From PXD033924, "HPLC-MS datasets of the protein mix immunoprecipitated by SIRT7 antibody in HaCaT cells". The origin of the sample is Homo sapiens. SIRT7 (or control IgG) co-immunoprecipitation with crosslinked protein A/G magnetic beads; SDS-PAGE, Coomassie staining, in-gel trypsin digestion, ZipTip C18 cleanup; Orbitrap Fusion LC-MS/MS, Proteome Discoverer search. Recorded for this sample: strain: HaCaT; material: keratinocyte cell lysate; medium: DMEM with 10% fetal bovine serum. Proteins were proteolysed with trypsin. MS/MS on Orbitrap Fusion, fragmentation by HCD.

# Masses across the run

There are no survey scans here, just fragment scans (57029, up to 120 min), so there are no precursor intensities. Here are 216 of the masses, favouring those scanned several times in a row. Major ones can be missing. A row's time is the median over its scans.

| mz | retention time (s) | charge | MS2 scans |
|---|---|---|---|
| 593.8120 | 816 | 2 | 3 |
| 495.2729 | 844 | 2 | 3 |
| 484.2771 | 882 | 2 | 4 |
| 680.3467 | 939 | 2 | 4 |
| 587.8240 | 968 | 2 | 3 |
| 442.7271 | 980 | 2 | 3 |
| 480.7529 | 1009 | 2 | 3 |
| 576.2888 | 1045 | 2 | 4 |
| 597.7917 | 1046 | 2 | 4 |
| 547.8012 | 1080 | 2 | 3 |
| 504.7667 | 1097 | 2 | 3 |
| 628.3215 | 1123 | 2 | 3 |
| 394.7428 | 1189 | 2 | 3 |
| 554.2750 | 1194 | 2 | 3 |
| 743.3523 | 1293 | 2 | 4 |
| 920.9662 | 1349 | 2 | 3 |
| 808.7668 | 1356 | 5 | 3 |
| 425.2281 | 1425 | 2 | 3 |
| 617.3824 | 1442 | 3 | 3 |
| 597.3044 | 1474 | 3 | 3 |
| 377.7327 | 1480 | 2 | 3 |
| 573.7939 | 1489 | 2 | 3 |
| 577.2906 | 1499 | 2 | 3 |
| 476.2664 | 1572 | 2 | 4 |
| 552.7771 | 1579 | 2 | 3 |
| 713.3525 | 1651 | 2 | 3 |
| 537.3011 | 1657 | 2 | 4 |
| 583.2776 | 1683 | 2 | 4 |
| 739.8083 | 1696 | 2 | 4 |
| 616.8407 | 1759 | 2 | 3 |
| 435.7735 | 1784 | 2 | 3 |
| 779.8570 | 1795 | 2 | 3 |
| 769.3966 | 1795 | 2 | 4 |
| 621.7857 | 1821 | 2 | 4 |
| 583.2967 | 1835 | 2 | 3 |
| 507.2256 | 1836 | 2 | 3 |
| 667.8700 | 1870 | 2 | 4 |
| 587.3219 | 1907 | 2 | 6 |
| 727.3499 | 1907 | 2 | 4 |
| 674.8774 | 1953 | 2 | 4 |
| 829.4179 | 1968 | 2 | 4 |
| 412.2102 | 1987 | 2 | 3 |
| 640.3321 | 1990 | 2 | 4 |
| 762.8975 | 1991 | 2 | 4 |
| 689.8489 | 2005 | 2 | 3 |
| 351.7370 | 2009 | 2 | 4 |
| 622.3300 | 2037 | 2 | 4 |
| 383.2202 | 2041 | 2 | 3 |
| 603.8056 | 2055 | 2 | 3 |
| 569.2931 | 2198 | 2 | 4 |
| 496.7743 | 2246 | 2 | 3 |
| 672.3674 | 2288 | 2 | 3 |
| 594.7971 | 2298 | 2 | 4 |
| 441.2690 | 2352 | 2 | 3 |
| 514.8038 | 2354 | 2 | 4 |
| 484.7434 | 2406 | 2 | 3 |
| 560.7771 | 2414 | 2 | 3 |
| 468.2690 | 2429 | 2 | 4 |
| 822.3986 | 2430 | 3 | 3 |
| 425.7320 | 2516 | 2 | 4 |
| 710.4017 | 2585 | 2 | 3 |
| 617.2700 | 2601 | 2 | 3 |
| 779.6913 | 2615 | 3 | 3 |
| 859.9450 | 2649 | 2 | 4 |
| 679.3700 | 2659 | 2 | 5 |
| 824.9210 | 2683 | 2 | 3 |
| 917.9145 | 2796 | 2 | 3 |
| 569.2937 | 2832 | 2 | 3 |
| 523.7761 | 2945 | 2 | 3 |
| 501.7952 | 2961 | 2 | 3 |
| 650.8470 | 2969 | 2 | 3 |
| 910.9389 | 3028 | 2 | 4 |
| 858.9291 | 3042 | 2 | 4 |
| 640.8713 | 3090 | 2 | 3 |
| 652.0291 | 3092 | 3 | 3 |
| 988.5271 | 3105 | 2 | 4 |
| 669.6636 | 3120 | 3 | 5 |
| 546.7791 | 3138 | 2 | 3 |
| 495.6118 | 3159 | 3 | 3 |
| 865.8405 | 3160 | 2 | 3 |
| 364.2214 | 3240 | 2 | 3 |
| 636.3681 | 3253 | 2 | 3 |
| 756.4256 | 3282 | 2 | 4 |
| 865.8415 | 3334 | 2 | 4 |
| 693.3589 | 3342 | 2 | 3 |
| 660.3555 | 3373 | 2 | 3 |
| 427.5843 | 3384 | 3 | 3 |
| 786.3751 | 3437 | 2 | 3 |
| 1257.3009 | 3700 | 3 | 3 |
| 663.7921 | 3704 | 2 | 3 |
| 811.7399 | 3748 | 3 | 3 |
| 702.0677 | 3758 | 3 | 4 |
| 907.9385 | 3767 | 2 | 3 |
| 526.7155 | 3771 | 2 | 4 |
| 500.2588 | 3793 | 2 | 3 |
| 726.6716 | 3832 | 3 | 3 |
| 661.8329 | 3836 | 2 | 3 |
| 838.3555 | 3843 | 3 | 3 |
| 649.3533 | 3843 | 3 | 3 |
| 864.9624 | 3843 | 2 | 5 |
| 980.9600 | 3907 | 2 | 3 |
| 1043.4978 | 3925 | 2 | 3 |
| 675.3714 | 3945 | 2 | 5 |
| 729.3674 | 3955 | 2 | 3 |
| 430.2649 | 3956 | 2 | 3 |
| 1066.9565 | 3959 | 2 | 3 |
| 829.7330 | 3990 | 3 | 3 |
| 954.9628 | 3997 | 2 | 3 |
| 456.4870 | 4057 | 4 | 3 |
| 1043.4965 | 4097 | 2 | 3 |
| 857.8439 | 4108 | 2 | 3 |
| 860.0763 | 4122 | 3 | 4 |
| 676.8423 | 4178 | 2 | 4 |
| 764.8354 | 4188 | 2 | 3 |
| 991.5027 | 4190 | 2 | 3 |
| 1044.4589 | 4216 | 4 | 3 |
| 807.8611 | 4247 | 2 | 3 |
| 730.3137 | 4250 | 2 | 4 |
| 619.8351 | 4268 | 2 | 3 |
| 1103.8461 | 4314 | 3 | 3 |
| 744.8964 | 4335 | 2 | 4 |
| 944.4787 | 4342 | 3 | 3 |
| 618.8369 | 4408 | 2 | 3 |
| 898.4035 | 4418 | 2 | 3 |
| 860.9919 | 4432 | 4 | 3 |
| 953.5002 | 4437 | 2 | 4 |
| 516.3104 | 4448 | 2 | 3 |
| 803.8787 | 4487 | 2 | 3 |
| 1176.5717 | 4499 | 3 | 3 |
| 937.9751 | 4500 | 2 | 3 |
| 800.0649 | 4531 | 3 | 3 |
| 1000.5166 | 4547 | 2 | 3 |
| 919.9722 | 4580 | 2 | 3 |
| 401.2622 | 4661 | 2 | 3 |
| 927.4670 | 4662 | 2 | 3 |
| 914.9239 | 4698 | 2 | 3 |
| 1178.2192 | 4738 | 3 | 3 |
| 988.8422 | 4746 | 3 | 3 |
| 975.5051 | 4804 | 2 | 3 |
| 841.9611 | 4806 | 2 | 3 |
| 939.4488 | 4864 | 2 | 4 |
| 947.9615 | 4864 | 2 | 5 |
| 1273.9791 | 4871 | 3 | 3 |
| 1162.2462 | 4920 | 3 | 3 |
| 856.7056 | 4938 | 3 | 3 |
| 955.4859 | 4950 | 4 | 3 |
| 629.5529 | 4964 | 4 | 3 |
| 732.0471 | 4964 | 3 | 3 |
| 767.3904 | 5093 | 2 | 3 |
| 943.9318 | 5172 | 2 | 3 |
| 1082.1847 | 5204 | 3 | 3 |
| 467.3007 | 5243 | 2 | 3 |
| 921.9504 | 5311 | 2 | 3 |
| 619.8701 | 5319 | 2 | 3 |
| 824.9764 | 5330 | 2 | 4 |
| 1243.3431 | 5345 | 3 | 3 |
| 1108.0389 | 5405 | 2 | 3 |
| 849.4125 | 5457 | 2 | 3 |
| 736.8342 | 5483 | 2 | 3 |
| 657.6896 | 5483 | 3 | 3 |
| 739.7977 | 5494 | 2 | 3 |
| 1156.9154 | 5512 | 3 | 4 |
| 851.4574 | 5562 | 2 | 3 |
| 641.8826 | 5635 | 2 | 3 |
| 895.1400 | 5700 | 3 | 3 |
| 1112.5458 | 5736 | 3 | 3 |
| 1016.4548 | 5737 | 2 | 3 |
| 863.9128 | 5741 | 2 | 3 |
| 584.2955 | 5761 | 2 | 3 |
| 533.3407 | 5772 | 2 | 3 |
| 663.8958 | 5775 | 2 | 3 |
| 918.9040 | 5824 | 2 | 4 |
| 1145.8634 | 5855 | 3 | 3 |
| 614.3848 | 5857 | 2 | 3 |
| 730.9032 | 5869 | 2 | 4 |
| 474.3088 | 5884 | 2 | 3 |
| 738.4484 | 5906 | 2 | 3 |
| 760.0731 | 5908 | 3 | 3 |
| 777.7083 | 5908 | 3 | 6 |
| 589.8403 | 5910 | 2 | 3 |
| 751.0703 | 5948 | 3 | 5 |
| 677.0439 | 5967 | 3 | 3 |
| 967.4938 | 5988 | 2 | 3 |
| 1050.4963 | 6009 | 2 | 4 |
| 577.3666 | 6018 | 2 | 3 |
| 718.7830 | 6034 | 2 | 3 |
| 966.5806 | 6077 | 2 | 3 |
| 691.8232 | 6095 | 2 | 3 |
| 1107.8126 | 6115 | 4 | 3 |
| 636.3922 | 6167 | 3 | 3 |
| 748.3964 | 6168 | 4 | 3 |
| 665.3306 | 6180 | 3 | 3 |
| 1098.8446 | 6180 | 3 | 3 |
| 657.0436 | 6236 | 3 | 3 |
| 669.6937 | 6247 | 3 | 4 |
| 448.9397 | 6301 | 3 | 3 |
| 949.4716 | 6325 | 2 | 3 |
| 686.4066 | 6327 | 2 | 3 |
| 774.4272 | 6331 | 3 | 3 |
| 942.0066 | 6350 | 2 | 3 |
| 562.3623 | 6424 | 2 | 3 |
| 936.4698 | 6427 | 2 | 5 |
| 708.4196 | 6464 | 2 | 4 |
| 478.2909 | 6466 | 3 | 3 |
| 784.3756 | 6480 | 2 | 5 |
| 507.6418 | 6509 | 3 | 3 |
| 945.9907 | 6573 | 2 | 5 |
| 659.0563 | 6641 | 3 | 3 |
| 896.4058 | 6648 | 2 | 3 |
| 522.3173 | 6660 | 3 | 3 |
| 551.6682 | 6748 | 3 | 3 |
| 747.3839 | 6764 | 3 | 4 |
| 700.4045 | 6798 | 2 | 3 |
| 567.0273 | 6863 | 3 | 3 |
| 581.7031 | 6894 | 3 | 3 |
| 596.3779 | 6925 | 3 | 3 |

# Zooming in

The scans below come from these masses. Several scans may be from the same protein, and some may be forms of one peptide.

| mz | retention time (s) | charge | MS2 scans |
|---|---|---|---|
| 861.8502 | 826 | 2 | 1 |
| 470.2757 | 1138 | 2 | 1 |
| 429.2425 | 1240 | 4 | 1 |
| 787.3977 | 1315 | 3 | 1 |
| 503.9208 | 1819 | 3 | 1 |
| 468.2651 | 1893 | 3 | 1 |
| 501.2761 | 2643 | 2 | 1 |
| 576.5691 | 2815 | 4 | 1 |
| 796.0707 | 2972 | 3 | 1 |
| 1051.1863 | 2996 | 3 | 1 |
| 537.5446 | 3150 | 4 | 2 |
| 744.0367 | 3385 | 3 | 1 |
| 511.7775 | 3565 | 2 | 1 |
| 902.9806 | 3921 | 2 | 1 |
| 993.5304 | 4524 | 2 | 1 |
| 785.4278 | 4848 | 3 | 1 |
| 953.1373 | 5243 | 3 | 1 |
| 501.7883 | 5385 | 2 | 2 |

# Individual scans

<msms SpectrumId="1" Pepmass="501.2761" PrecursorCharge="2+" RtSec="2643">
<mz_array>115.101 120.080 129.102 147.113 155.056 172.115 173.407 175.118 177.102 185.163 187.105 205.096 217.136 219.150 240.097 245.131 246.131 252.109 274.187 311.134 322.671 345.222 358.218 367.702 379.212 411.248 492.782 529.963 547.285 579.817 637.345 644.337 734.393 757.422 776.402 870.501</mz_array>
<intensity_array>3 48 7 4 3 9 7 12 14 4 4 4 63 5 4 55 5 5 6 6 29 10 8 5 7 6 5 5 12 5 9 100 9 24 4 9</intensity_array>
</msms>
Peak assignments: {"y1": 175.12, "y3": 345.22, "y5": 547.29, "y6": 644.34, "y6²⁺": 322.67, "y7": 757.42, "y7²⁺": 379.21, "y8": 870.50, "b2": 245.13, "b3": 358.22, "a2": 217.14}
Sequence: MLLPSDVAR
Probability: 99%
Alternatives: nothing close

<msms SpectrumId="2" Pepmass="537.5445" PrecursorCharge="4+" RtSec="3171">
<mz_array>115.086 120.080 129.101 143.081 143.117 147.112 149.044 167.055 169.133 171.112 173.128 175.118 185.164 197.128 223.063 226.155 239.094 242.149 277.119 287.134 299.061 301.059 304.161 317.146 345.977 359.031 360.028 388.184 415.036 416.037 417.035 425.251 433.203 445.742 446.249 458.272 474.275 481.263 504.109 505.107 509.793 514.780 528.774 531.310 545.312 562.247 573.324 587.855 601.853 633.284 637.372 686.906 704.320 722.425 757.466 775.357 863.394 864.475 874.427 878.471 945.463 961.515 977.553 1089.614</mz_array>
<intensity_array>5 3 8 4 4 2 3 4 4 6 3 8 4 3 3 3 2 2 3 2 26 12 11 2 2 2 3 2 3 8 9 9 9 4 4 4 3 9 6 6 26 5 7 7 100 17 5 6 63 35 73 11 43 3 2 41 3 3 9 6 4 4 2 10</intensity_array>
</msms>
Peak assignments: {"y1": 175.12, "y2": 304.16, "y3": 433.20, "y4": 562.25, "y5": 633.28, "y5²⁺": 317.15, "y6": 704.32, "y7": 775.36, "y7²⁺": 388.18, "y8": 874.43, "y9": 945.46, "y20²⁺": 961.52, "b2": 226.16, "b10²⁺": 474.28, "b11²⁺": 509.79, "b12": 1089.61, "b12²⁺": 545.31, "b13²⁺": 601.85, "b14²⁺": 637.37, "b14³⁺": 425.25, "b15²⁺": 686.91, "b15³⁺": 458.27, "b16²⁺": 722.43, "y2-NH3": 287.13, "internal AA-CO": 115.09, "internal AA": 143.08, "internal AV-CO": 143.12, "internal AV": 171.11, "internal AVA": 242.15}
Sequence: KPPARPSAAAAAIAVAAAEEER
Probability: 99%
Alternatives: nothing close

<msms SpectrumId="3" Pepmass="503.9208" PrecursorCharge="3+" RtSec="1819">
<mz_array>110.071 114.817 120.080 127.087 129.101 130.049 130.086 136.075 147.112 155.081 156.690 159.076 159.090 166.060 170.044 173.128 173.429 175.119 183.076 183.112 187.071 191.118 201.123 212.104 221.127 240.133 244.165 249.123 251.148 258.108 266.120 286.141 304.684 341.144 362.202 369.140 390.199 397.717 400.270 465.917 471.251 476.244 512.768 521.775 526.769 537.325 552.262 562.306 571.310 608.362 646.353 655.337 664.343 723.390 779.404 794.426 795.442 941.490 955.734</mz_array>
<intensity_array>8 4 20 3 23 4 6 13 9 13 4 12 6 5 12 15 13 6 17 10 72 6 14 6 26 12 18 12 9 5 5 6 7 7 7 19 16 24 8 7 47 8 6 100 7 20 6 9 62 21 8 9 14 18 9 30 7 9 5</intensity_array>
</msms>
Peak assignments: {"y1": 147.11, "y2": 244.17, "y3": 400.27, "y4": 537.33, "y5": 608.36, "y5²⁺": 304.68, "y6": 723.39, "y6²⁺": 362.20, "y7": 794.43, "y7²⁺": 397.72, "y8": 941.49, "y8²⁺": 471.25, "y9²⁺": 521.78, "y10²⁺": 571.31, "y12²⁺": 664.34, "b2": 183.08, "b4": 369.14, "y1-H2O": 129.10, "y1-NH3": 130.09, "y9-H2O²⁺": 512.77, "y10-H2O²⁺": 562.31, "y12-H2O²⁺": 655.34, "a2": 155.08, "a3": 212.10, "a4": 341.14, "internal GE-CO": 159.08, "internal VT-CO": 173.13, "internal VT-H2O": 183.11, "internal GE": 187.07, "internal VT": 201.12, "internal TF-CO": 221.13, "internal TF": 249.12, "internal AGE": 258.11, "internal GEV": 286.14, "Imm-H": 110.07, "Imm-F": 120.08}
Sequence: [-17.0265]-QAGEVTFADAHRPK
Probability: 99%
Alternatives: nothing close

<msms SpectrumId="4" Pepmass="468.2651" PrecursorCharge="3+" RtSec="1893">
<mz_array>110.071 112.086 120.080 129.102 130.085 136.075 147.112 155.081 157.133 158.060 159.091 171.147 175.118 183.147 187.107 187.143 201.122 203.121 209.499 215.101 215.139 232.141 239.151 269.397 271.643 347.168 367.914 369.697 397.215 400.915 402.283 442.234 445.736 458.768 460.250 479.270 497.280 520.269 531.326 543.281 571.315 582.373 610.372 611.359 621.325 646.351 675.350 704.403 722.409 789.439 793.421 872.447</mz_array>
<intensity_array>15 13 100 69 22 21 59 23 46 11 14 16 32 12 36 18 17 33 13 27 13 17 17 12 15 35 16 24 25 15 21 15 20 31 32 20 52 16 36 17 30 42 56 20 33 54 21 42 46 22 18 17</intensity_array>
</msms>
Peak assignments: {"y1": 147.11, "y3": 402.28, "y4": 531.33, "y5": 646.35, "y6": 793.42, "y6²⁺": 397.22, "b5": 497.28, "b6": 610.37, "y1-H2O": 129.10, "y1-NH3": 130.09, "b2-NH3": 239.15, "b2-NH3²⁺": 120.08, "b5-H2O": 479.27, "a6": 582.37, "Imm-R-NH3": 112.09}
Sequence: VRPGSLFDEVRK
Probability: 99%
Alternatives: nothing close

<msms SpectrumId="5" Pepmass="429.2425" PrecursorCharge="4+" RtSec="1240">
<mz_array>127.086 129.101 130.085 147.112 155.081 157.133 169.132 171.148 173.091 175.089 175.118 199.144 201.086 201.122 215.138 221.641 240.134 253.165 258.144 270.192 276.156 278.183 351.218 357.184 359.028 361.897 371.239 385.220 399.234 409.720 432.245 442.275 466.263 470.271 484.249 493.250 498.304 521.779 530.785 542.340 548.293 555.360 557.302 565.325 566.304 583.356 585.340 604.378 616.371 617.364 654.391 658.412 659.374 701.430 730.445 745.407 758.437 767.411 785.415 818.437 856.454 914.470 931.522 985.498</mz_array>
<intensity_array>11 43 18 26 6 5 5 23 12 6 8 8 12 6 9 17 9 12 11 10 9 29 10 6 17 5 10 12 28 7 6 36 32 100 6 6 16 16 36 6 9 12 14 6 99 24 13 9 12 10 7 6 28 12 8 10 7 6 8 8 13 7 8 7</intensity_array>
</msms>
Peak assignments: {"y1": 147.11, "y8": 931.52, "y8²⁺": 466.26, "y9²⁺": 530.79, "y10²⁺": 566.30, "b6": 583.36, "b7": 654.39, "y1-H2O": 129.10, "y1-NH3": 130.09, "y2-NH3": 258.14, "y4-NH3": 557.30, "y9-H2O²⁺": 521.78, "b6-H2O": 565.33, "a2": 157.13}
Sequence: LAGVELAETGKAWLQK
Probability: 90%
Alternatives: nothing close

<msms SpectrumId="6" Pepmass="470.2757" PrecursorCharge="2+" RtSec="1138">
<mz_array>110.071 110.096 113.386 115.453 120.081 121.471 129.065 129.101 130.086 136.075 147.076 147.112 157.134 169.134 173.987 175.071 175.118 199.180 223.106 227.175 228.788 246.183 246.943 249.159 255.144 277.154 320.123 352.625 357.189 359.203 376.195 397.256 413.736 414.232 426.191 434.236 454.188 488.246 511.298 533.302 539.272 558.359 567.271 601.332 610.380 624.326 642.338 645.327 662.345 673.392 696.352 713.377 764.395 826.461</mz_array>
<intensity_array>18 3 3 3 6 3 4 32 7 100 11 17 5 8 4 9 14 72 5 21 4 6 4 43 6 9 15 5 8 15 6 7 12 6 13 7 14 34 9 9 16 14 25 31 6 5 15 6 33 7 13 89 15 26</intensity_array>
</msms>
Peak assignments: {"y1": 147.11, "y3": 397.26, "y4": 511.30, "y5": 642.34, "y6": 713.38, "y6²⁺": 357.19, "y7": 826.46, "y7²⁺": 413.74, "b2": 227.18, "y1-H2O": 129.10, "y1-NH3": 130.09, "y6-NH3": 696.35, "b6-H2O": 662.35, "a2": 199.18, "internal AMNH": 454.19, "Imm-H": 110.07}
Sequence: ILAMNHLK
Probability: 99%
Alternatives: nothing close

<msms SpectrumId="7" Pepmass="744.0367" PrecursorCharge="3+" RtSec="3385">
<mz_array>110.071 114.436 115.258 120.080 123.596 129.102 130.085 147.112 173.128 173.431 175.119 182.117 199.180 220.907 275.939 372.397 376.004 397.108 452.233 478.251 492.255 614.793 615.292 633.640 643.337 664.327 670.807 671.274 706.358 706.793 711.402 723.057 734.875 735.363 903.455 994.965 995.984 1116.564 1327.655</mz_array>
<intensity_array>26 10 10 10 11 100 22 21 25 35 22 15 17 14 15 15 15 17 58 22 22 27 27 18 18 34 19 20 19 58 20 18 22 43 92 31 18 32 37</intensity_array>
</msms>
Peak assignments: {"y1": 147.11, "y4": 478.25, "y6": 735.36, "y8": 903.46, "y8²⁺": 452.23, "y11": 1116.56, "y18²⁺": 994.97, "b8²⁺": 492.26, "b11²⁺": 614.79, "b12": 1327.66, "b12²⁺": 664.33, "y1-H2O": 129.10, "y1-NH3": 130.09, "Imm-H": 110.07, "Imm-F": 120.08, "b11²⁺+i": 615.29}
Sequence: LKEEFQHAMGGVPAWAETTK
Probability: 90%
Alternatives: nothing close

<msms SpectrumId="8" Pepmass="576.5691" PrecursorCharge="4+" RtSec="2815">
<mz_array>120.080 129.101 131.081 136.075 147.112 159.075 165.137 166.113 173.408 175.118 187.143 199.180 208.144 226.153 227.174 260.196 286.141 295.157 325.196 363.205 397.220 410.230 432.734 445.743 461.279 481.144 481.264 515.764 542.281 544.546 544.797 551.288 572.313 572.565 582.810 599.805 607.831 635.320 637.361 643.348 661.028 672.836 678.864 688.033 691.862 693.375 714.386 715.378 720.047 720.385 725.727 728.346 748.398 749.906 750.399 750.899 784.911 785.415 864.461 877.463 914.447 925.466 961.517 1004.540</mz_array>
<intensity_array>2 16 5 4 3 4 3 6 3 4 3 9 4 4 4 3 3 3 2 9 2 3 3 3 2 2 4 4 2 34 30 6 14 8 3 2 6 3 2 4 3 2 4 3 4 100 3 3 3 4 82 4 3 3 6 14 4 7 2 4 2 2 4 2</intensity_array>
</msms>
Compared with scan 2, this peptide measures about 156.10 Da heavier. Shared peaks include scan 2's b2, b14²⁺ and y1.
Peak assignments: {"y1": 175.12, "y2²⁺": 166.11, "y4²⁺": 295.16, "y9²⁺": 515.76, "y10²⁺": 551.29, "y11²⁺": 607.83, "y12²⁺": 643.35, "y13²⁺": 678.86, "y14²⁺": 714.39, "y15²⁺": 749.91, "y16²⁺": 785.42, "y18²⁺": 877.46, "y20³⁺": 661.03, "y21³⁺": 693.38, "y22³⁺": 725.73, "y22⁴⁺": 544.55, "b2": 226.15, "b14²⁺": 637.36, "y8-NH3": 914.45, "y10-H2O²⁺": 542.28, "b2-H2O": 208.14, "precursor-NH3⁴⁺": 572.31, "internal SA-CO": 131.08, "internal SA": 159.08, "internal PAR": 325.20, "y22⁴⁺+i": 544.80, "precursor-NH3⁴⁺+i": 572.57}
Sequence: KPPARPSAAAAAIAVAAAEEERR
Probability: 99%
Alternatives: nothing close

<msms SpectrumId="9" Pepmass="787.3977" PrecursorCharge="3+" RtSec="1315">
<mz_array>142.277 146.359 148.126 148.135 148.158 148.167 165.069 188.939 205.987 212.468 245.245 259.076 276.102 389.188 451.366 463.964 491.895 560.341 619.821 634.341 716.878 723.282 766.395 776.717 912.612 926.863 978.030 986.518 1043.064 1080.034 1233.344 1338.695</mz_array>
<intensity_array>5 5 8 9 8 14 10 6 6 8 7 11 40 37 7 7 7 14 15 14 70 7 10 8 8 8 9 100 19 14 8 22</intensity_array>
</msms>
Peak assignments: {"y12": 1338.70, "y19²⁺": 986.52, "y20²⁺": 1043.06, "b2": 276.10, "b3": 389.19, "b2-NH3": 259.08}
Sequence: M[+15.9949]QLPSAAGLHPTGHQSKEELGR
Probability: 60%
Alternatives: nothing close

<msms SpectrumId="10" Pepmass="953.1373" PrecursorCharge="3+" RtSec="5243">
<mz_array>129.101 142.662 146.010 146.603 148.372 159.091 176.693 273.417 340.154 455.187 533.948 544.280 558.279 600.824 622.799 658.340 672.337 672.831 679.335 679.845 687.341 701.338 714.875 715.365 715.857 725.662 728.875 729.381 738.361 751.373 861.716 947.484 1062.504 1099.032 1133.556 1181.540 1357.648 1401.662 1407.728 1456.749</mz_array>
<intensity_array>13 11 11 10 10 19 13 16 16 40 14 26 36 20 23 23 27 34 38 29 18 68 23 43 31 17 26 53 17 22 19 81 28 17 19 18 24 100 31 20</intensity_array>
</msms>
Peak assignments: {"y8": 947.48, "y9": 1062.50, "y10": 1133.56, "y13": 1401.66, "y13²⁺": 701.34, "b6": 687.34, "b9²⁺": 558.28, "b11²⁺": 679.34, "b12": 1456.75, "b12²⁺": 728.88, "y1-H2O": 129.10, "internal PGNAD": 455.19, "Imm-W": 159.09}
Sequence: ARDDTKEWLIEVPGNADPLEDQFAK
Probability: 90%
Alternatives: nothing close

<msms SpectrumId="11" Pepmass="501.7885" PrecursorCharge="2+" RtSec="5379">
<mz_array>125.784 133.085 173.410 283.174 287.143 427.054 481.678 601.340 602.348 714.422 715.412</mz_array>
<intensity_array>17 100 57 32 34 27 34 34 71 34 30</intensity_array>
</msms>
Peak assignments: {"y5": 602.35, "y6": 715.41, "b7": 714.42}
Sequence: SSILNAKNR
Probability: 90%
Alternatives: nothing close

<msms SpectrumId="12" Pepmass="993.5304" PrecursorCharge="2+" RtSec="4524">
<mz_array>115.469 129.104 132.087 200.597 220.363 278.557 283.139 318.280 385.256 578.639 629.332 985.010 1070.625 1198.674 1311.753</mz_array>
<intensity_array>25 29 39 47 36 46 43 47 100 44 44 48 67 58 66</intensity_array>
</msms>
Peak assignments: {"y3": 385.26, "y5": 629.33, "y9": 1070.63, "y10": 1198.67, "y11": 1311.75, "b4-H2O": 283.14, "precursor-NH3²⁺": 985.01}
Sequence: AASASESALQTVIKEDLPR
Probability: 90%
Alternatives: nothing close

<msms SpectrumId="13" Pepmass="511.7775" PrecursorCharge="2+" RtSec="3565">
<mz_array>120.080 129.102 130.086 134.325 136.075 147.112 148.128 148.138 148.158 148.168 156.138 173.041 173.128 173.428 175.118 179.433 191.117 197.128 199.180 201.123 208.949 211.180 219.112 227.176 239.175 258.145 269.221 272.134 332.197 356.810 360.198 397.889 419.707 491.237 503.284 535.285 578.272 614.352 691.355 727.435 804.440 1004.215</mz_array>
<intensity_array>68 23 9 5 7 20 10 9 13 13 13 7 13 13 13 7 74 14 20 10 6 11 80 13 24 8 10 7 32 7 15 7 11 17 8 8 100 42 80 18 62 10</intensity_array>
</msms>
Peak assignments: {"y1": 175.12, "y3": 360.20, "y4": 491.24, "y5": 578.27, "y6": 691.36, "y7": 804.44, "b2": 219.11, "b3": 332.20, "y2-NH3": 272.13, "a2": 191.12, "internal LS-CO": 173.13, "internal LL-CO": 199.18, "internal LS": 201.12, "internal LL": 227.18, "Imm-F": 120.08}
Sequence: AFLLSMANR
Probability: 99%
Alternatives: nothing close

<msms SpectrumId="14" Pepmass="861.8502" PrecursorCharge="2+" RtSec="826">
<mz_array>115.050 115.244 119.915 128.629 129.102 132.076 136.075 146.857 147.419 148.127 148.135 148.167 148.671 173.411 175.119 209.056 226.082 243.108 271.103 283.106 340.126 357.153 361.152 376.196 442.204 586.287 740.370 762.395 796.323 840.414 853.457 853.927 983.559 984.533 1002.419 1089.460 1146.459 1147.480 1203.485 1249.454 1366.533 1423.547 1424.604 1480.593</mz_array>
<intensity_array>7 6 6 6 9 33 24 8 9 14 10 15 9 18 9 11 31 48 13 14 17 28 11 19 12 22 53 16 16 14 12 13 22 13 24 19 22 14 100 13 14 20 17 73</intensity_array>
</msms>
Peak assignments: {"y1": 175.12, "y4": 376.20, "y10": 1002.42, "y11": 1089.46, "y12": 1146.46, "y13": 1203.49, "y14": 1366.53, "y15": 1423.55, "y16": 1480.59, "b2": 243.11, "b4": 357.15, "y17-NH3²⁺": 796.32, "b2-NH3": 226.08, "b3-NH3": 283.11, "b4-NH3": 340.13, "internal GG": 115.05, "Imm-Y": 136.08}
Sequence: NQGGYGGSS[+27.9949]SSSSYGSGR
Probability: 15%
Alternatives: NQGGYGGSSS[+27.9949]SSSYGSGR (confidence 15%); NQGGYGGSSSS[+27.9949]SSYGSGR (confidence 15%); NQGGYGGSSSSS[+27.9949]SYGSGR (confidence 15%)
Same sequence; the site is what is uncertain.

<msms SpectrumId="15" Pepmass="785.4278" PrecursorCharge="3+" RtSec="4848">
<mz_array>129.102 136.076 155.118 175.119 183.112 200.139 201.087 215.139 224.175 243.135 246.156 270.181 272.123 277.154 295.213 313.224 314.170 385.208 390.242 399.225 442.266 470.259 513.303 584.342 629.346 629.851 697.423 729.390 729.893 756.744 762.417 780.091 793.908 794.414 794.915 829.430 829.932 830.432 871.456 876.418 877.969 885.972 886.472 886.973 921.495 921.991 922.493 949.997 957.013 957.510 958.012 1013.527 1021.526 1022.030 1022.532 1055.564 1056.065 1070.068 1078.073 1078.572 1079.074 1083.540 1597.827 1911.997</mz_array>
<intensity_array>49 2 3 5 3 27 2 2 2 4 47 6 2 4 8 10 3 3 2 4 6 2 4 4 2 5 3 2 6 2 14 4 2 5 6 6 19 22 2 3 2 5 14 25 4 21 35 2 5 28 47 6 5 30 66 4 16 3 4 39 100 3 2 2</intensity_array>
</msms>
Peak assignments: {"y1": 175.12, "y2": 246.16, "y16²⁺": 921.50, "y17²⁺": 957.01, "y18²⁺": 1021.53, "b3": 313.22, "b4": 442.27, "b5": 513.30, "b3-H2O": 295.21, "Imm-Y": 136.08}
Sequence: ALKEANGYVLFGKPM[+15.9949]VVQFAR
Probability: 50%
Alternatives: AKLEANGYVLFGKPM[+15.9949]VVQFAR (confidence 40%)
These differ by one swap of neighbours.

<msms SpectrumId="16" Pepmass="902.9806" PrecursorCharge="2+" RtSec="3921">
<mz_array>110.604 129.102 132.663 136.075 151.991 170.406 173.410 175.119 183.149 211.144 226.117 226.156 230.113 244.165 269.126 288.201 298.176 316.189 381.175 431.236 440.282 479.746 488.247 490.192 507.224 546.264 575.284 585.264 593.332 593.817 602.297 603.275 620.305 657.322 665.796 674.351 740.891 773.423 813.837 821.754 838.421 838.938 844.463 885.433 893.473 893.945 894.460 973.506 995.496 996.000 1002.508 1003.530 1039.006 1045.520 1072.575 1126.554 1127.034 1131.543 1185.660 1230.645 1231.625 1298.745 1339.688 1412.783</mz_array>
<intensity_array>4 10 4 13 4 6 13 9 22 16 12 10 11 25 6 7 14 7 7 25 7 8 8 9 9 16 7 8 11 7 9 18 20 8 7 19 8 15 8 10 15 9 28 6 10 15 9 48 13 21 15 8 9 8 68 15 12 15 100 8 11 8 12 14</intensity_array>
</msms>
Peak assignments: {"y1": 175.12, "y3": 431.24, "y4": 546.26, "y5": 674.35, "y10": 1185.66, "y10²⁺": 593.33, "y11": 1298.75, "y12": 1412.78, "b3": 230.11, "b5": 507.22, "b6": 620.31, "y5-NH3": 657.32, "b5-NH3": 490.19, "b6-H2O": 602.30, "b6-NH3": 603.28, "precursor-NH3²⁺": 894.46, "Imm-Y": 136.08}
Sequence: GATYNIVVEALKDQQR
Probability: 75%
Alternatives: nothing close

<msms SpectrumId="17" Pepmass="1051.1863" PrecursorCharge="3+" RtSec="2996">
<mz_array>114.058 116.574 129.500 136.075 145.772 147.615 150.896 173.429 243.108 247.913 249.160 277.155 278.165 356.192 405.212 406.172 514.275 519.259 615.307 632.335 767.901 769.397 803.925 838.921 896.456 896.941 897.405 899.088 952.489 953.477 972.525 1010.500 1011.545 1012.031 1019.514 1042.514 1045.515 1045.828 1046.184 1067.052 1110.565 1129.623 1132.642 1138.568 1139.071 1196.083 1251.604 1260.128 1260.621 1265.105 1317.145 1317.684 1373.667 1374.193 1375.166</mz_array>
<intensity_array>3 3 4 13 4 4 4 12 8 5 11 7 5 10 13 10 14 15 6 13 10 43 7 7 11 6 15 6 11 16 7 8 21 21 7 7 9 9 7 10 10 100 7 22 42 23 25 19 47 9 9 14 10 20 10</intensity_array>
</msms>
Peak assignments: {"y2²⁺": 116.57, "y5": 514.28, "y8": 769.40, "y15²⁺": 767.90, "y17²⁺": 838.92, "y18²⁺": 896.46, "y20²⁺": 1010.50, "y21²⁺": 1067.05, "y22²⁺": 1110.57, "y23²⁺": 1139.07, "y25²⁺": 1260.62, "y26²⁺": 1317.15, "y27²⁺": 1374.19, "b2": 277.16, "b3": 405.21, "b4": 519.26, "b5": 632.34, "y25-H2O²⁺": 1251.60, "b5-NH3": 615.31, "a2": 249.16, "precursor-NH3³⁺": 1045.52, "internal QN": 243.11, "internal QNI": 356.19, "internal YQN": 406.17, "Imm-Y": 136.08}
Sequence: IYQNIQDGSLDLN[+0.9840]AAESGVQHKPSAPQGGR
Probability: 80%
Alternatives: nothing close

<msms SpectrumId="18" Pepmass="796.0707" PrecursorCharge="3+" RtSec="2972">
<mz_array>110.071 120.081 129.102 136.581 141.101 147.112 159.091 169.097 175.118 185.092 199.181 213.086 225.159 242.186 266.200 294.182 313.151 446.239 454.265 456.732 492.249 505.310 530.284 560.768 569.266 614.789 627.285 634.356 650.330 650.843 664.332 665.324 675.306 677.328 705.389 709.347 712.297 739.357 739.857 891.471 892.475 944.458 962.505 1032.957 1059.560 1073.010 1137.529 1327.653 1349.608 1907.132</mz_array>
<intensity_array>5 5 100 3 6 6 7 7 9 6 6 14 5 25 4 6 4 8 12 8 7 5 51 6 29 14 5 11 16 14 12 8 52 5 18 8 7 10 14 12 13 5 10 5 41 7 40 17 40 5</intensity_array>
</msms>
Compared with scan 7, this peptide measures about 156.10 Da heavier. Shared peaks include that scan's b8²⁺, b11²⁺, b12 and b12²⁺. Moved by the same mass, divided by the ion's charge: that scan's y4 to 634.36 (y5 here), y6 to 891.47 (y7 here), y8 to 1059.56 (y9 here), y8²⁺ to 530.28 (y9²⁺ here), y18²⁺ to 1073.01 (y19²⁺ here).
Peak assignments: {"y1": 175.12, "y4": 505.31, "y5": 634.36, "y6": 705.39, "y7": 891.47, "y7²⁺": 446.24, "y8": 962.51, "y9": 1059.56, "y9²⁺": 530.28, "y19²⁺": 1073.01, "b2": 242.19, "b7²⁺": 456.73, "b8²⁺": 492.25, "b11²⁺": 614.79, "b12": 1327.65, "b12²⁺": 664.33, "b2-NH3": 225.16, "b14-H2O²⁺": 739.36, "b14-NH3²⁺": 739.86, "internal PA-CO": 141.10, "internal PA": 169.10, "Imm-H": 110.07, "Imm-F": 120.08, "Imm-W": 159.09, "y7+i": 892.48}
Sequence: LKEEFQHAMGGVPAWAETTKR
Probability: 99%
Alternatives: nothing close

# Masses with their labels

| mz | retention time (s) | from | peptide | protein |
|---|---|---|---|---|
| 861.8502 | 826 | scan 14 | NQGGYGGSS[+27.9949]SSSSYGSGR (only a guess) | HNRNPA1 (or a close relative), if the peptide is right |
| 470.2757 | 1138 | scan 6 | ILAMNHLK | HEATR1 |
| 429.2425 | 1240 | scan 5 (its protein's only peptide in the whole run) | LAGVELAETGKAWLQK | C3orf33 (rests on one peptide) |
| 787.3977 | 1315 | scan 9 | M[+15.9949]QLPSAAGLHPTGHQSKEELGR (uncertain) | RRS1, if the peptide is right |
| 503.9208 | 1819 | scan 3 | [-17.0265]-QAGEVTFADAHRPK | SRSF5 |
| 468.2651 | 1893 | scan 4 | VRPGSLFDEVRK | NKTR |
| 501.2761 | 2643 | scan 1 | MLLPSDVAR | NPAT |
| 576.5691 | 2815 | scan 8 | KPPARPSAAAAAIAVAAAEEERR | UTP18 |
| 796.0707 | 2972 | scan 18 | LKEEFQHAMGGVPAWAETTKR | UTP18 |
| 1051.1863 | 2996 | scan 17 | IYQNIQDGSLDLN[+0.9840]AAESGVQHKPSAPQGGR (uncertain) | RAB14, if the peptide is right |
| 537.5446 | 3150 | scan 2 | KPPARPSAAAAAIAVAAAEEER | UTP18 |
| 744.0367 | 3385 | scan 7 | LKEEFQHAMGGVPAWAETTK | UTP18 |
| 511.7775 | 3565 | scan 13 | AFLLSMANR | NKTR |
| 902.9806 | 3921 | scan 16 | GATYNIVVEALKDQQR (uncertain) | - |
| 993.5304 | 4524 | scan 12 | AASASESALQTVIKEDLPR | LAMA3 |
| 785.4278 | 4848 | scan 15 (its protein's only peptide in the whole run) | ALKEANGYVLFGKPM[+15.9949]VVQFAR (uncertain) | RNPC3, if the peptide is right (rests on one peptide) |
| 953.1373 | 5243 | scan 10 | ARDDTKEWLIEVPGNADPLEDQFAK | RRS1 |
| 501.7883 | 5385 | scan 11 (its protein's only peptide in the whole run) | SSILNAKNR | MORC3 (rests on one peptide) |

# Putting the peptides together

- Scans 2, 7, 8 and 18: 4 peptides of U3 small nucleolar RNA-associated protein 18 homolog (UTP18, Q9Y5J1). These scans cover residues 49-71 and 182-202 of its 556 residues.
- Scans 4 and 13: 2 peptides of NK-tumor recognition protein (NKTR, P30414). These scans cover residues 106-114 and 1272-1283 of its 1462 residues.